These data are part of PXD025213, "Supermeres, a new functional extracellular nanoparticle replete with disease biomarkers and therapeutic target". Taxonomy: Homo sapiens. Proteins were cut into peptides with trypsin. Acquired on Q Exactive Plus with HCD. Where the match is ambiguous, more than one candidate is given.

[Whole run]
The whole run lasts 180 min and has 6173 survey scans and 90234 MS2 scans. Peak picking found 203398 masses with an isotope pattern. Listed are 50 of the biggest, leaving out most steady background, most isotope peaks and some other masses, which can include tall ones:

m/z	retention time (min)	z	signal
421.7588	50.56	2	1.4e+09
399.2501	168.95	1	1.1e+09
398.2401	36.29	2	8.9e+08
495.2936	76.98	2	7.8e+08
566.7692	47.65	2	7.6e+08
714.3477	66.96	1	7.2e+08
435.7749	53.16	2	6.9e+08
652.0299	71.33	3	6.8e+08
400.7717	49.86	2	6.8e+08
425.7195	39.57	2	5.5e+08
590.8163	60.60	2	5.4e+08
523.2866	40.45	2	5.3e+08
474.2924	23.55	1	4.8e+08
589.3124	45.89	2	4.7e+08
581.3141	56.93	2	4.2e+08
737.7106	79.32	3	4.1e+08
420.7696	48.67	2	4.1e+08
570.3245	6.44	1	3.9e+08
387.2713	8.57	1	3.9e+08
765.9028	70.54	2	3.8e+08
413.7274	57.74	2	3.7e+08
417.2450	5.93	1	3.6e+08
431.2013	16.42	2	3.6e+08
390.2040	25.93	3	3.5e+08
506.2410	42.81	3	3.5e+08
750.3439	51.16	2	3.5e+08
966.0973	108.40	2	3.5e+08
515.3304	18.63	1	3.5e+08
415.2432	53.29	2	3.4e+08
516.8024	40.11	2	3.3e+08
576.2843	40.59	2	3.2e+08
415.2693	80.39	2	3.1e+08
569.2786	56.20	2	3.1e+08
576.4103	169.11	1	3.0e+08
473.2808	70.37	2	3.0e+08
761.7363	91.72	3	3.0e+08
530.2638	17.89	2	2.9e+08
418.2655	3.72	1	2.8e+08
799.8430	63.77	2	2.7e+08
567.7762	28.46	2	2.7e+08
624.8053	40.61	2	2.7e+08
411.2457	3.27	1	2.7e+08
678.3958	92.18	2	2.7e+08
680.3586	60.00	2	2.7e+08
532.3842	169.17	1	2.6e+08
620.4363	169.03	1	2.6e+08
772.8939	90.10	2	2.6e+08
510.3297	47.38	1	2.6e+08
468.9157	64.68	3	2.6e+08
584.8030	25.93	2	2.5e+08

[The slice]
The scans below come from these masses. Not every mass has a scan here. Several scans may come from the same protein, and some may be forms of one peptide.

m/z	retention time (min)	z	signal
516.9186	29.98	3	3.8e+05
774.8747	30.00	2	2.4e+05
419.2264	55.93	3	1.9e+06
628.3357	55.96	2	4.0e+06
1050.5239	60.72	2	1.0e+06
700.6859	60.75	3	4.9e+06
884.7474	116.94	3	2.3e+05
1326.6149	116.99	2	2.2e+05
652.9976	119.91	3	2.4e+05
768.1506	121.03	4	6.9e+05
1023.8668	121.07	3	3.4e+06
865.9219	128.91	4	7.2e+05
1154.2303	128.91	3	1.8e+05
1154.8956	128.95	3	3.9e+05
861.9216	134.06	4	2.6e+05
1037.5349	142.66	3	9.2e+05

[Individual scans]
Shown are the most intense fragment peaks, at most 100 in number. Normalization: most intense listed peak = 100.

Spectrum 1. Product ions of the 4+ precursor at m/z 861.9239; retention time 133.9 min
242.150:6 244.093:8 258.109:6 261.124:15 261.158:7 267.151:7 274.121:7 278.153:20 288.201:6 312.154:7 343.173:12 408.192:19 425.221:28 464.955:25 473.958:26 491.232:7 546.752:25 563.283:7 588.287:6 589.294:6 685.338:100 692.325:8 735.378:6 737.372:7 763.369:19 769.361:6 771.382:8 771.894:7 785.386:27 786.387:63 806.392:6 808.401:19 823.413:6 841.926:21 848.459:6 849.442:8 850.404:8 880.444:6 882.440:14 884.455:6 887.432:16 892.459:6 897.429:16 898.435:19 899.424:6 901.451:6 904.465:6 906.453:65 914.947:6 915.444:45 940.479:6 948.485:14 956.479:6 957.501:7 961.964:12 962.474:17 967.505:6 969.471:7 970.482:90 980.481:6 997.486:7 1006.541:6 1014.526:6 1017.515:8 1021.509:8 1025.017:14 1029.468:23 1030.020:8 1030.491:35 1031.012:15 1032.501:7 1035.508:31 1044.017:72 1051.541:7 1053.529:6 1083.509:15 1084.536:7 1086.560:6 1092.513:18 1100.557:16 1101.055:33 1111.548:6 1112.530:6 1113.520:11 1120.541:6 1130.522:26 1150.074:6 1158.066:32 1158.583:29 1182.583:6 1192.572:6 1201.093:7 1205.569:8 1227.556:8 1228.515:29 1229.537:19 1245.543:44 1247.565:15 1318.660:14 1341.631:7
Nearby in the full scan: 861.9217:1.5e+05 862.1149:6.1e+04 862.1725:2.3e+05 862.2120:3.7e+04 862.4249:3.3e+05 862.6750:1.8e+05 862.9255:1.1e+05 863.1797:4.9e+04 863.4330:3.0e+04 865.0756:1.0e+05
Peak annotations: 278.153 = y2+ | 425.221 = y3+ | 588.287 = y4+ | 685.338 = y5+ | 343.173 = y5++ | 786.387 = y6+ | 915.444 = y7+ | 1029.468 = y8+ | 1130.522 = y9+ | 1245.543 = y10+ | 1120.541 = y18++ | 1341.631 = y22++ | 563.283 = b5+ | 692.325 = b6+ | 763.369 = b7+ | 850.404 = b8+ | 1092.513 = b10+ | 546.752 = b10++ | 1205.569 = b11+ | 1318.660 = b12+ | 785.386 = b14++ | 841.926 = b15++ | 906.453 = b16++ | 970.482 = b17++ | 1044.017 = b18++ | 1100.557 = b19++ | 1158.066 = b20++ | 261.124 = y2-NH3+ | 408.192 = y3-NH3+ | 769.361 = y6-NH3+ | 897.429 = y7-H2O+ | 1227.556 = y10-H2O+ | 1228.515 = y10-NH3+ | 1111.548 = y18-H2O++ | 961.964 = b17-NH3++ | 1035.508 = b18-NH3++ | 242.150 = int QL | 244.093 = int NE | 258.109 = int EQ | 261.158 = int FL | 962.474 = b17-NH3++ isotope | 1101.055 = b19++ isotope
Ranking:
  KASFEEASNQLINHIEQFLDTNETPYFMK: confident
Another precursor seems to contribute: FFEGPVTGIFSGYVNSMLQEYAK (3+, m/z 862.09): 882.440 = y7+ | 948.485 = b9+ | 969.471 = y8+ | 1083.509 = y9+ | 1182.583 = b11+

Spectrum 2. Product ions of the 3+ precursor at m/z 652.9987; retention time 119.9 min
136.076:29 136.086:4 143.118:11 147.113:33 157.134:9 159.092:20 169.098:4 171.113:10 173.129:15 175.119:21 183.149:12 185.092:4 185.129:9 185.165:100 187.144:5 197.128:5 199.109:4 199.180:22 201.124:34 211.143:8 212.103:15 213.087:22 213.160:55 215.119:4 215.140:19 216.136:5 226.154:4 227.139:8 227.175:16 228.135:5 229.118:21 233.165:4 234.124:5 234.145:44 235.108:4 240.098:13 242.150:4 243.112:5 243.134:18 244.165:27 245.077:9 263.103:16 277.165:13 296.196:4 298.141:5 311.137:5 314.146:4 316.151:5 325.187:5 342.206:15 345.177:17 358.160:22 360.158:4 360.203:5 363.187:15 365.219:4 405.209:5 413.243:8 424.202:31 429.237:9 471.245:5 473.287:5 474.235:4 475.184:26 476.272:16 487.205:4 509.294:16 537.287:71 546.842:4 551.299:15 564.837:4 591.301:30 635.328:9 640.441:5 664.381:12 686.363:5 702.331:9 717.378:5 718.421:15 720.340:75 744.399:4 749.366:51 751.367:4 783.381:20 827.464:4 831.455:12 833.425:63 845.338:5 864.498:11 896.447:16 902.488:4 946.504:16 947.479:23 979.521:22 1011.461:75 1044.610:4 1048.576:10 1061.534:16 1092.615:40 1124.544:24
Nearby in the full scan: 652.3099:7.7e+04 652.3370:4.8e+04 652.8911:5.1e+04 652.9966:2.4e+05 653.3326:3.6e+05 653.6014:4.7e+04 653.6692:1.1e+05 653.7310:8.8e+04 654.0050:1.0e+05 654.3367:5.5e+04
Peak annotations: 147.113 = y1+ | 234.145 = y2+ | 363.187 = y3+ | 476.272 = y4+ | 591.301 = y5+ | 720.340 = y6+ | 833.425 = y7+ | 946.504 = y8+ | 1061.534 = y9+ | 277.165 = b2+ | 424.202 = b3+ | 537.287 = b4+ | 749.366 = b6+ | 1011.461 = b8+ | 1124.544 = b9+ | 216.136 = y2-H2O+ | 345.177 = y3-H2O+ | 702.331 = y6-H2O+ | 360.203 = b3-CH4SO+ | 473.287 = b4-CH4SO+ | 136.086 = a1+ | 509.294 = a4+ | 358.160 = int LED | 360.158 = int PDF | 471.245 = int DLLE | 475.184 = int PDFD | 487.205 = int EDIE
Ranking:
  [Delta:H(2)C(2)]-HLM[Oxidation]LPDFDLLEDIESK: probable

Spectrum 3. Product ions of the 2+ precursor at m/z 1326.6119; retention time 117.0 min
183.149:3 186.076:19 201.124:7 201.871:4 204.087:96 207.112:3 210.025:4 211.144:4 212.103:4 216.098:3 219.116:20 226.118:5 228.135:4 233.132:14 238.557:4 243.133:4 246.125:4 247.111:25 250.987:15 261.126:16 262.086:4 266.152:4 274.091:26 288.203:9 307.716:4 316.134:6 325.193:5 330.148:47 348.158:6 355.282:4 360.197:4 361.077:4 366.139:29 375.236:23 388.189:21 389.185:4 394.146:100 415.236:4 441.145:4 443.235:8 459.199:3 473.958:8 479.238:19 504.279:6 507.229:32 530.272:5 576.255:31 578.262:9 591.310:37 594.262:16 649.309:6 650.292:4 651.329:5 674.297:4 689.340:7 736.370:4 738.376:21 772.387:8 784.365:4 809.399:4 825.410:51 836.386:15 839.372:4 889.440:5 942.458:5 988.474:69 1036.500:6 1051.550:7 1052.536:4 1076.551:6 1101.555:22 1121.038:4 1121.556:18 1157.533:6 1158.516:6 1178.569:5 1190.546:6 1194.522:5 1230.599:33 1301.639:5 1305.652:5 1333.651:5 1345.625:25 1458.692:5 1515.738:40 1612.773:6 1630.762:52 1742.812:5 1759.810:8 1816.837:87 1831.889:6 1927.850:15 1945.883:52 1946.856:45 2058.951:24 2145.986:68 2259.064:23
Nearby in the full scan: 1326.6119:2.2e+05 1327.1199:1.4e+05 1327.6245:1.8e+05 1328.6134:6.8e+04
Peak annotations: 288.203 = y2+ | 375.236 = y3+ | 504.279 = y4+ | 591.310 = y5+ | 738.376 = y6+ | 825.410 = y7+ | 988.474 = y8+ | 1101.555 = y9+ | 1230.599 = y10+ | 1345.625 = y11+ | 1458.692 = y12+ | 1515.738 = y13+ | 1630.762 = y14+ | 1759.810 = y15+ | 1816.837 = y16+ | 1945.883 = y17+ | 2058.951 = y18+ | 2145.986 = y19+ | 2259.064 = y20+ | 247.111 = b2+ | 394.146 = b3+ | 507.229 = b4+ | 594.262 = b5+ | 836.386 = b7+ | 1927.850 = y17-H2O+ | 1121.038 = y20-H2O++ | 330.148 = b3-CH4SO+ | 443.235 = b4-CH4SO+ | 576.255 = b5-H2O+ | 689.340 = b6-H2O+ | 772.387 = b7-CH4SO+ | 219.116 = a2+ | 479.238 = a4+ | 201.124 = int IS | 233.132 = int M[Oxidation]I-CO | 243.133 = int LE | 261.126 = int M[Oxidation]I | 348.158 = int M[Oxidation]IS | 360.197 = int VM[Oxidation]I
Ranking:
  M[Oxidation]VM[Oxidation]ISLEGEDGLDEIYSFSESLR: confident

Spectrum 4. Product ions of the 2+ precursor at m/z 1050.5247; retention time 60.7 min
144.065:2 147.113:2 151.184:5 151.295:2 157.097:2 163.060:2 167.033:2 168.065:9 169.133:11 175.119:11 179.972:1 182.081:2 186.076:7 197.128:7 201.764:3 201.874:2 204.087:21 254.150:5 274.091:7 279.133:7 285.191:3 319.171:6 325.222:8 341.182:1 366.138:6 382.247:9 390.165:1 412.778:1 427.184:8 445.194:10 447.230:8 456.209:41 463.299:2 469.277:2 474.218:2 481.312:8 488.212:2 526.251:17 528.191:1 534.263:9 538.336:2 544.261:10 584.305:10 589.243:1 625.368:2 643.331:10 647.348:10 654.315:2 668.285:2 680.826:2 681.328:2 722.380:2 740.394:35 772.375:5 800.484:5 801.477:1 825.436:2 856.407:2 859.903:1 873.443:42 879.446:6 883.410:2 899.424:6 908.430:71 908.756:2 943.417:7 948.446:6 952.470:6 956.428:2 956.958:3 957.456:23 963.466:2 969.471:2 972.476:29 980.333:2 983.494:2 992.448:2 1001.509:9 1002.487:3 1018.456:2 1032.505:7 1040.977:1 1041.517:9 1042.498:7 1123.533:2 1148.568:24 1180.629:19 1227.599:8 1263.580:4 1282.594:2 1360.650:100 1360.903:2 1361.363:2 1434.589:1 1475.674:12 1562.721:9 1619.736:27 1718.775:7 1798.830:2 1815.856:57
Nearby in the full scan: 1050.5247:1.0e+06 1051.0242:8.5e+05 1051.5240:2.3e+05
Peak annotations: 175.119 = y1+ | 319.171 = y3+ | 447.230 = y5+ | 534.263 = y6+ | 647.348 = y7+ | 873.443 = y9+ | 1001.509 = y10+ | 1148.568 = y11+ | 1360.650 = y13+ | 680.826 = y13++ | 1475.674 = y14+ | 1562.721 = y15+ | 1619.736 = y16+ | 859.903 = y17++ | 1815.856 = y18+ | 908.430 = y18++ | 972.476 = y19++ | 157.097 = b2+ | 285.191 = b3+ | 382.247 = b4+ | 481.312 = b5+ | 538.336 = b6+ | 625.368 = b7+ | 740.394 = b8+ | 952.470 = b10+ | 1227.599 = b12+ | 963.466 = b20++ | 856.407 = y9-NH3+ | 983.494 = y10-H2O+ | 1798.830 = y18-NH3+ | 899.424 = y18-H2O++ | 463.299 = b5-H2O+ | 722.380 = b8-H2O+ | 654.315 = b13-NH3++ | 1041.517 = p-H2O++ | 169.133 = int PV-CO | 197.128 = int PV | 254.150 = int PVG | 325.222 = int VKP | 341.182 = int PVGS | 456.209 = int PVGSD | 488.212 = int PDFQ | 681.328 = y13++ isotope
Ranking:
  GVKPVGSDPDFQPELSGAGSR: confident

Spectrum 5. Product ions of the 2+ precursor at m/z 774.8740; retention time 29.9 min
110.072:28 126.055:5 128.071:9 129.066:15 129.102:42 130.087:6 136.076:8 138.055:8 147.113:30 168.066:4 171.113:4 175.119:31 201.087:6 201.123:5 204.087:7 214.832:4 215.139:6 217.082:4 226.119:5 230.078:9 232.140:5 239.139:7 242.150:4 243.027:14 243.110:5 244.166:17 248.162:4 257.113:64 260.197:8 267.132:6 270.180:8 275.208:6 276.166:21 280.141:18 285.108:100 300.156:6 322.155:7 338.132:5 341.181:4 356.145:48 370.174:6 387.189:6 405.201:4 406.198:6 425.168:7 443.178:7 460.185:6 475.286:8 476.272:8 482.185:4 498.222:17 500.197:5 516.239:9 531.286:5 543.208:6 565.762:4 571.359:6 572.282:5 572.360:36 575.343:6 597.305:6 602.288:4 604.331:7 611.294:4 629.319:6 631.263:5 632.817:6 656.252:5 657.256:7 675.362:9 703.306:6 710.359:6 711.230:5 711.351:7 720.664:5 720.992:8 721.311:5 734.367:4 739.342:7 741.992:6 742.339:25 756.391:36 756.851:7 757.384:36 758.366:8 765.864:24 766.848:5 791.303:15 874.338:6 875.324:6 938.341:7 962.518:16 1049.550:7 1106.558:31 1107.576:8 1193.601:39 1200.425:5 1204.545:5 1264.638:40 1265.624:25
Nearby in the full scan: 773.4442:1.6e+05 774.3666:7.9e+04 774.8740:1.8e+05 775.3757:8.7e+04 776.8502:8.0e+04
Peak annotations: 147.113 = y1+ | 275.208 = y2+ | 475.286 = y4+ | 604.331 = y5+ | 675.362 = y6+ | 962.518 = y9+ | 1049.550 = y10+ | 1106.558 = y11+ | 1193.601 = y12+ | 597.305 = y12++ | 1264.638 = y13+ | 632.817 = y13++ | 285.108 = b2+ | 356.145 = b3+ | 443.178 = b4+ | 500.197 = b5+ | 129.102 = y1-H2O+ | 130.087 = y1-NH3+ | 338.132 = b3-H2O+ | 425.168 = b4-H2O+ | 482.185 = b5-H2O+ | 656.252 = b7-H2O+ | 128.071 = a1+ | 257.113 = a2+ | 765.864 = p-H2O++
Ranking:
  [Delta:H(2)C(2)]-EEASGSSVTAEEAKK: probable

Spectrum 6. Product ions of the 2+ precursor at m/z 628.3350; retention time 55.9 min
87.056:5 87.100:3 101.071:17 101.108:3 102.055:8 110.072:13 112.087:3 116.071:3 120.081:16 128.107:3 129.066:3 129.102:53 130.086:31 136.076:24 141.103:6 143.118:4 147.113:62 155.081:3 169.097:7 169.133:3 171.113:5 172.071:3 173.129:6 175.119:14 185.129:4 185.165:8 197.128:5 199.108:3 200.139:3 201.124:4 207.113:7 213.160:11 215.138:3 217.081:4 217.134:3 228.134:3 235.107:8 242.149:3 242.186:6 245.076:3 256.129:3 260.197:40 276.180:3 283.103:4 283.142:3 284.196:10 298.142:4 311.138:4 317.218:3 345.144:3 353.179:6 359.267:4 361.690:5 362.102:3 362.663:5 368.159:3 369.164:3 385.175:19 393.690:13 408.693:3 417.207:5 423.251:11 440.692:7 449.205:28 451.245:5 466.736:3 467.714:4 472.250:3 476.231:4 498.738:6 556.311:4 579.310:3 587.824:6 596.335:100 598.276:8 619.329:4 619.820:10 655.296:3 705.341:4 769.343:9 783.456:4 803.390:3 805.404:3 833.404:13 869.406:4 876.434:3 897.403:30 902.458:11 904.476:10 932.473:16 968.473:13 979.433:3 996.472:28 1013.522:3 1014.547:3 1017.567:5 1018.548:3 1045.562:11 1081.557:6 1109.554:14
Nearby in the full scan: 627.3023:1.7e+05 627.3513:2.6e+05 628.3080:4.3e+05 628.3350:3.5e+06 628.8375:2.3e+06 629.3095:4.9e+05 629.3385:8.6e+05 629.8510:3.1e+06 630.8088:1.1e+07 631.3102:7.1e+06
Peak annotations: 147.113 = y1+ | 260.197 = y2+ | 359.267 = y3+ | 451.245 = b3+ | 598.276 = b4+ | 655.296 = b5+ | 769.343 = b6+ | 385.175 = b6++ | 897.403 = b7+ | 449.205 = b7++ | 996.472 = b8+ | 498.738 = b8++ | 1109.554 = b9+ | 129.102 = y1-H2O+ | 130.086 = y1-NH3+ | 242.186 = y2-H2O+ | 705.341 = b6-CH4SO+ | 833.404 = b7-CH4SO+ | 440.692 = b7-NH3++ | 932.473 = b8-CH4SO+ | 1045.562 = b9-CH4SO+ | 276.180 = a2+ | 423.251 = a3+ | 869.406 = a7+ | 968.473 = a8+ | 1081.557 = a9+ | 596.335 = p-CH4SO++ | 619.329 = p-H2O++ | 619.820 = p-NH3++ | 87.056 = immonium N | 101.071 = immonium Q | 101.108 = immonium K | 112.087 = immonium R-NH3 | 120.081 = immonium F
Ranking:
  RFFM[Oxidation]GNQVLK: confident

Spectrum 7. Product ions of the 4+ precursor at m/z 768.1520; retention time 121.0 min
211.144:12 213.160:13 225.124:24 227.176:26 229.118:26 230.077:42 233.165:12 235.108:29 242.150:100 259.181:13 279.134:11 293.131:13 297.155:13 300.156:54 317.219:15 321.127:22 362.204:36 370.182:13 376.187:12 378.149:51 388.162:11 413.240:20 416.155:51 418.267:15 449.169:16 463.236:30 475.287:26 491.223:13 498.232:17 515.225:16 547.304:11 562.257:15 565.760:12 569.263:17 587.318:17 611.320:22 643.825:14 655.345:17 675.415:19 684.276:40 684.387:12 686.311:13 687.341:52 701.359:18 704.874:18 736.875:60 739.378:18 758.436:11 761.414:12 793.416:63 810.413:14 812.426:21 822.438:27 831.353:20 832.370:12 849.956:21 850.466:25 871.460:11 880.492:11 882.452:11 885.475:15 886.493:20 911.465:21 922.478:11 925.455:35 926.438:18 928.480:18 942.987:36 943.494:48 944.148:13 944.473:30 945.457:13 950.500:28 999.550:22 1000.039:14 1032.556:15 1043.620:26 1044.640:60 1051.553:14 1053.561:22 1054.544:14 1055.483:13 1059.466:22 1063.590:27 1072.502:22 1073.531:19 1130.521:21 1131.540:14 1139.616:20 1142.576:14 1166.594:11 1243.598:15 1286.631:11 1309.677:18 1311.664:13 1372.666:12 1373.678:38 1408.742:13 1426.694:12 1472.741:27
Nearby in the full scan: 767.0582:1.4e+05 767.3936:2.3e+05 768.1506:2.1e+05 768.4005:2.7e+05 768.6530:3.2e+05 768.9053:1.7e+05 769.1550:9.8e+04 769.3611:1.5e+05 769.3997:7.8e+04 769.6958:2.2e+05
Peak annotations: 317.219 = y3+ | 418.267 = y4+ | 547.304 = y5+ | 812.426 = y7+ | 1139.616 = y10+ | 1286.631 = y11+ | 643.825 = y11++ | 1373.678 = y12+ | 687.341 = y12++ | 1472.741 = y13+ | 736.875 = y13++ | 793.416 = y14++ | 849.956 = y15++ | 885.475 = y16++ | 942.987 = y17++ | 999.550 = y18++ | 943.494 = y26+++ | 242.150 = b2+ | 611.320 = b6+ | 739.378 = b7+ | 810.413 = b8+ | 925.455 = b9+ | 1072.502 = b10+ | 1309.677 = y12-CH4SO+ | 655.345 = y12-CH4SO++ | 1408.742 = y13-CH4SO+ | 704.874 = y13-CH4SO++ | 761.414 = y14-CH4SO++ | 225.124 = b2-NH3+ | 1055.483 = b10-NH3+ | 300.156 = int LDA | 376.187 = int DFL | 413.240 = int LDAL | 449.169 = int VSM[Oxidation]D | 498.232 = int PGSQQ
Ranking:
  IQPGSQQADFLDALIVSM[Oxidation]DVIQHETIGK: confident

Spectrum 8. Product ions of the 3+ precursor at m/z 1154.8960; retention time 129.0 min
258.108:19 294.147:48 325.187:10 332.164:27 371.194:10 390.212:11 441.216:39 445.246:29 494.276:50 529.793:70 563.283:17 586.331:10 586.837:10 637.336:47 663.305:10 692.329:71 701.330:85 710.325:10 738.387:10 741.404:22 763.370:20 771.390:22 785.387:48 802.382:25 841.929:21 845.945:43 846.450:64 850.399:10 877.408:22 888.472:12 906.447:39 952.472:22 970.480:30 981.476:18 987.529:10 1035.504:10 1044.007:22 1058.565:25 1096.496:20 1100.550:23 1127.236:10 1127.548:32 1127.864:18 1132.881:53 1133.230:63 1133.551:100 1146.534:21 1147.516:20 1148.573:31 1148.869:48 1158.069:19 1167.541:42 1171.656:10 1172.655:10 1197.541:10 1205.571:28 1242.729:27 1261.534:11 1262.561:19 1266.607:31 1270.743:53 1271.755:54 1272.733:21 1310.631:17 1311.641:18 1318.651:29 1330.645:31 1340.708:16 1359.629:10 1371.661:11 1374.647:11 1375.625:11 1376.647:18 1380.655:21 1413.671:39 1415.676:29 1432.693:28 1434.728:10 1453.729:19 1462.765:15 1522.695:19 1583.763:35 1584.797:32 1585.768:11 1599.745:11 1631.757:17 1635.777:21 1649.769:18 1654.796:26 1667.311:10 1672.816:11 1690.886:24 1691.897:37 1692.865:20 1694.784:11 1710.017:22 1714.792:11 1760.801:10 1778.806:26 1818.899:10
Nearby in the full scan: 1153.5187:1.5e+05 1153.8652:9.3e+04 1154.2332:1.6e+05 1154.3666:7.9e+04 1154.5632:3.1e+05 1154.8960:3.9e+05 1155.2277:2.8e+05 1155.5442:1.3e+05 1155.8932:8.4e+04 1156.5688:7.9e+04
Peak annotations: 294.147 = y2+ | 441.216 = y3+ | 701.330 = y5+ | 802.382 = y6+ | 1146.534 = y9+ | 1261.534 = y10+ | 1374.647 = y11+ | 1649.769 = y13+ | 1778.806 = y14+ | 563.283 = b5+ | 692.329 = b6+ | 763.370 = b7+ | 850.399 = b8+ | 1205.571 = b11+ | 1318.651 = b12+ | 1432.693 = b13+ | 785.387 = b14++ | 841.929 = b15++ | 906.447 = b16++ | 970.480 = b17++ | 1044.007 = b18++ | 1100.550 = b19++ | 1158.069 = b20++ | 1380.655 = b24++ | 637.336 = y5-CH4SO+ | 738.387 = y6-CH4SO+ | 1197.541 = y10-CH4SO+ | 1310.631 = y11-CH4SO+ | 1631.757 = y13-H2O+ | 1714.792 = y14-CH4SO+ | 1760.801 = y14-H2O+ | 1376.647 = y23-NH3++ | 1415.676 = b13-NH3+ | 1035.504 = b18-NH3++ | 1371.661 = b24-H2O++ | 1132.881 = p-CH4SO+++ | 371.194 = int IEQ | 1311.641 = y11-CH4SO+ isotope
Ranking:
  KASFEEASNQLINHIEQFLDTNETPYFM[Oxidation]K picked at isotope +2: confident

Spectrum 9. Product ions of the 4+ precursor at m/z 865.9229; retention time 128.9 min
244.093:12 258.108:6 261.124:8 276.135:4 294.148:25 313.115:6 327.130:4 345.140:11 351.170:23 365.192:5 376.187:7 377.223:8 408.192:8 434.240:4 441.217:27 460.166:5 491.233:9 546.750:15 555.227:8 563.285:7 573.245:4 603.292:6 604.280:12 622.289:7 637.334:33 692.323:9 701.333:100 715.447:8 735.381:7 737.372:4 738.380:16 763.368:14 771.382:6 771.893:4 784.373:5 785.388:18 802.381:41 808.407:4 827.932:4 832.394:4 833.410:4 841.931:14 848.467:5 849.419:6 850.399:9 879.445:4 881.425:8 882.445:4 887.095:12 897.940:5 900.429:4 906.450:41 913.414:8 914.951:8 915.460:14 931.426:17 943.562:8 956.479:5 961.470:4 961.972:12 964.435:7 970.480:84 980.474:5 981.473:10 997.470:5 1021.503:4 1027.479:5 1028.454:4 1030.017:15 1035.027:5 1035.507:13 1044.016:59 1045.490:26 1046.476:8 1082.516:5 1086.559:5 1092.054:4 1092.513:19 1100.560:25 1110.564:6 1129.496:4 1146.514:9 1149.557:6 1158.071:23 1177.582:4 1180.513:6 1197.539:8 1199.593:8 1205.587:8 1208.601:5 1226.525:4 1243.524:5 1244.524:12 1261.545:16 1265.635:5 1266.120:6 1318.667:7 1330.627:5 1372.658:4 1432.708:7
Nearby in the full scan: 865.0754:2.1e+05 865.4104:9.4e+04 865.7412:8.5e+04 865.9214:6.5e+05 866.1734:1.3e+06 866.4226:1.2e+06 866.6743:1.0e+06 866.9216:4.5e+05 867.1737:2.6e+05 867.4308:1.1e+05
Compared with scan 1, this peptide measures about 16.00 Da heavier. Shared peaks include that scan's b12+, b14++, b15++, b16++, b17++, b18++, b19++ and b20++. Moved by the same mass, divided by the ion's charge: scan 1's y2+ to 294.148, y3+ to 441.217, y4+ to 604.280, y5+ to 701.333, y5++ to 351.170.
Peak annotations: 294.148 = y2+ | 441.217 = y3+ | 604.280 = y4+ | 701.333 = y5+ | 351.170 = y5++ | 802.381 = y6+ | 931.426 = y7+ | 1146.514 = y9+ | 1261.545 = y10+ | 434.240 = b4+ | 563.285 = b5+ | 692.323 = b6+ | 763.368 = b7+ | 850.399 = b8+ | 964.435 = b9+ | 546.750 = b10++ | 1205.587 = b11+ | 603.292 = b11++ | 1318.667 = b12+ | 1432.708 = b13+ | 785.388 = b14++ | 841.931 = b15++ | 906.450 = b16++ | 970.480 = b17++ | 1044.016 = b18++ | 1100.560 = b19++ | 1158.071 = b20++ | 1208.601 = b21++ | 887.095 = b23+++ | 637.334 = y5-CH4SO+ | 738.380 = y6-CH4SO+ | 784.373 = y6-H2O+ | 913.414 = y7-H2O+ | 981.473 = y8-CH4SO+ | 1082.516 = y9-CH4SO+ | 1129.496 = y9-NH3+ | 1197.539 = y10-CH4SO+ | 1243.524 = y10-H2O+ | 1244.524 = y10-NH3+ | 832.394 = b8-H2O+ | 833.410 = b15-NH3++ | 897.940 = b16-NH3++ | 961.470 = b17-H2O++ | 961.972 = b17-NH3++ | 1035.507 = b18-NH3++ | 1092.054 = b19-NH3++ | 1149.557 = b20-NH3++ | 1199.593 = b21-H2O++ | 1177.582 = a11+ | 244.093 = int NE | 258.108 = int EQ | 261.124 = int PY | 276.135 = int QF | 327.130 = int TNE-H2O | 345.140 = int TNE | 365.192 = int INH | 376.187 = int FLD | 408.192 = int PYF | 460.166 = int DTNE | 555.227 = int PYFM[Oxidation]
Ranking:
  KASFEEASNQLINHIEQFLDTNETPYFM[Oxidation]K: confident

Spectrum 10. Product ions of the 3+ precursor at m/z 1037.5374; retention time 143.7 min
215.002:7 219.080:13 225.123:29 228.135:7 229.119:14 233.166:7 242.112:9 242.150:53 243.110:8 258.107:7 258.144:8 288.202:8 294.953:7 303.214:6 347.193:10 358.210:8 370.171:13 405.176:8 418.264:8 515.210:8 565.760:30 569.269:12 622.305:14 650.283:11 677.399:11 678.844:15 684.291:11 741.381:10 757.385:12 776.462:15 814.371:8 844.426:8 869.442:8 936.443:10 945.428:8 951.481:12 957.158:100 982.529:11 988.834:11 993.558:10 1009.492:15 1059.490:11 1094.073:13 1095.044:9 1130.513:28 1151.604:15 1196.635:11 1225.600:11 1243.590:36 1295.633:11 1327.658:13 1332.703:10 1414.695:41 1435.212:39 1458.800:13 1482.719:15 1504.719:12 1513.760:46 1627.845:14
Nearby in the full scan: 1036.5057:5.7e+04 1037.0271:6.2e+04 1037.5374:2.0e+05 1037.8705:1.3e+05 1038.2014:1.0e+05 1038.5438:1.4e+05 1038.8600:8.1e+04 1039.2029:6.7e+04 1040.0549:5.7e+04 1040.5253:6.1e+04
Peak annotations: 418.264 = y4+ | 741.381 = y6+ | 869.442 = y7+ | 982.529 = y8+ | 1196.635 = y10+ | 1327.658 = y11+ | 1414.695 = y12+ | 1513.760 = y13+ | 757.385 = y13++ | 1435.212 = y26++ | 242.150 = b2+ | 1482.719 = b27++ | 225.123 = b2-NH3+ | 242.112 = int PGS | 370.171 = int QPGS | 569.269 = int PGSQQA
Ranking:
  IQPGSQQADFLDALIVSMDVIQH[Carbamidomethyl]ETIGK: unlikely

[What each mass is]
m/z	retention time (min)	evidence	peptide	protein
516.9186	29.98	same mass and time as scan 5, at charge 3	[Delta:H(2)C(2)]-EEASGSSVTAEEAKK	XRCC5
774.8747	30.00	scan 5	[Delta:H(2)C(2)]-EEASGSSVTAEEAKK	XRCC5
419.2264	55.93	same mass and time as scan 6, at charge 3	RFFM[Oxidation]GNQVLK	XRCC5
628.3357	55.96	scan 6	RFFM[Oxidation]GNQVLK	XRCC5
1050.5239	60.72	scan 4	GVKPVGSDPDFQPELSGAGSR	TXNL1
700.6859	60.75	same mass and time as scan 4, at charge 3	GVKPVGSDPDFQPELSGAGSR	TXNL1
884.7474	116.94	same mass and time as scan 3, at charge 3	M[Oxidation]VM[Oxidation]ISLEGEDGLDEIYSFSESLR	XRCC5
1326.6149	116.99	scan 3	M[Oxidation]VM[Oxidation]ISLEGEDGLDEIYSFSESLR	XRCC5
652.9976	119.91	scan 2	[Delta:H(2)C(2)]-HLM[Oxidation]LPDFDLLEDIESK	XRCC5
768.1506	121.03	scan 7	IQPGSQQADFLDALIVSM[Oxidation]DVIQHETIGK	XRCC5
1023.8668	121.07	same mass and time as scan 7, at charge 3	IQPGSQQADFLDALIVSM[Oxidation]DVIQHETIGK	XRCC5
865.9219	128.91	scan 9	KASFEEASNQLINHIEQFLDTNETPYFM[Oxidation]K	XRCC5
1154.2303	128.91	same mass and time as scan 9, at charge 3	KASFEEASNQLINHIEQFLDTNETPYFM[Oxidation]K	XRCC5
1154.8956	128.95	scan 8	KASFEEASNQLINHIEQFLDTNETPYFM[Oxidation]K picked at isotope +2	XRCC5
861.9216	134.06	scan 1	KASFEEASNQLINHIEQFLDTNETPYFMK	XRCC5
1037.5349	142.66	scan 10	IQPGSQQADFLDALIVSMDVIQH[Carbamidomethyl]ETIGK (only a guess)	XRCC5, if the peptide is right

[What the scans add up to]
- Scans 1, 2, 3, 5, 6, 7, 8 and 9: 6 peptides of X-ray repair cross-complementing protein 5 (XRCC5, P13010). These scans cover residues 82-125, 210-232, 354-363, 606-634 and 689-703 of its 732 residues. Scan 10 may belong here too.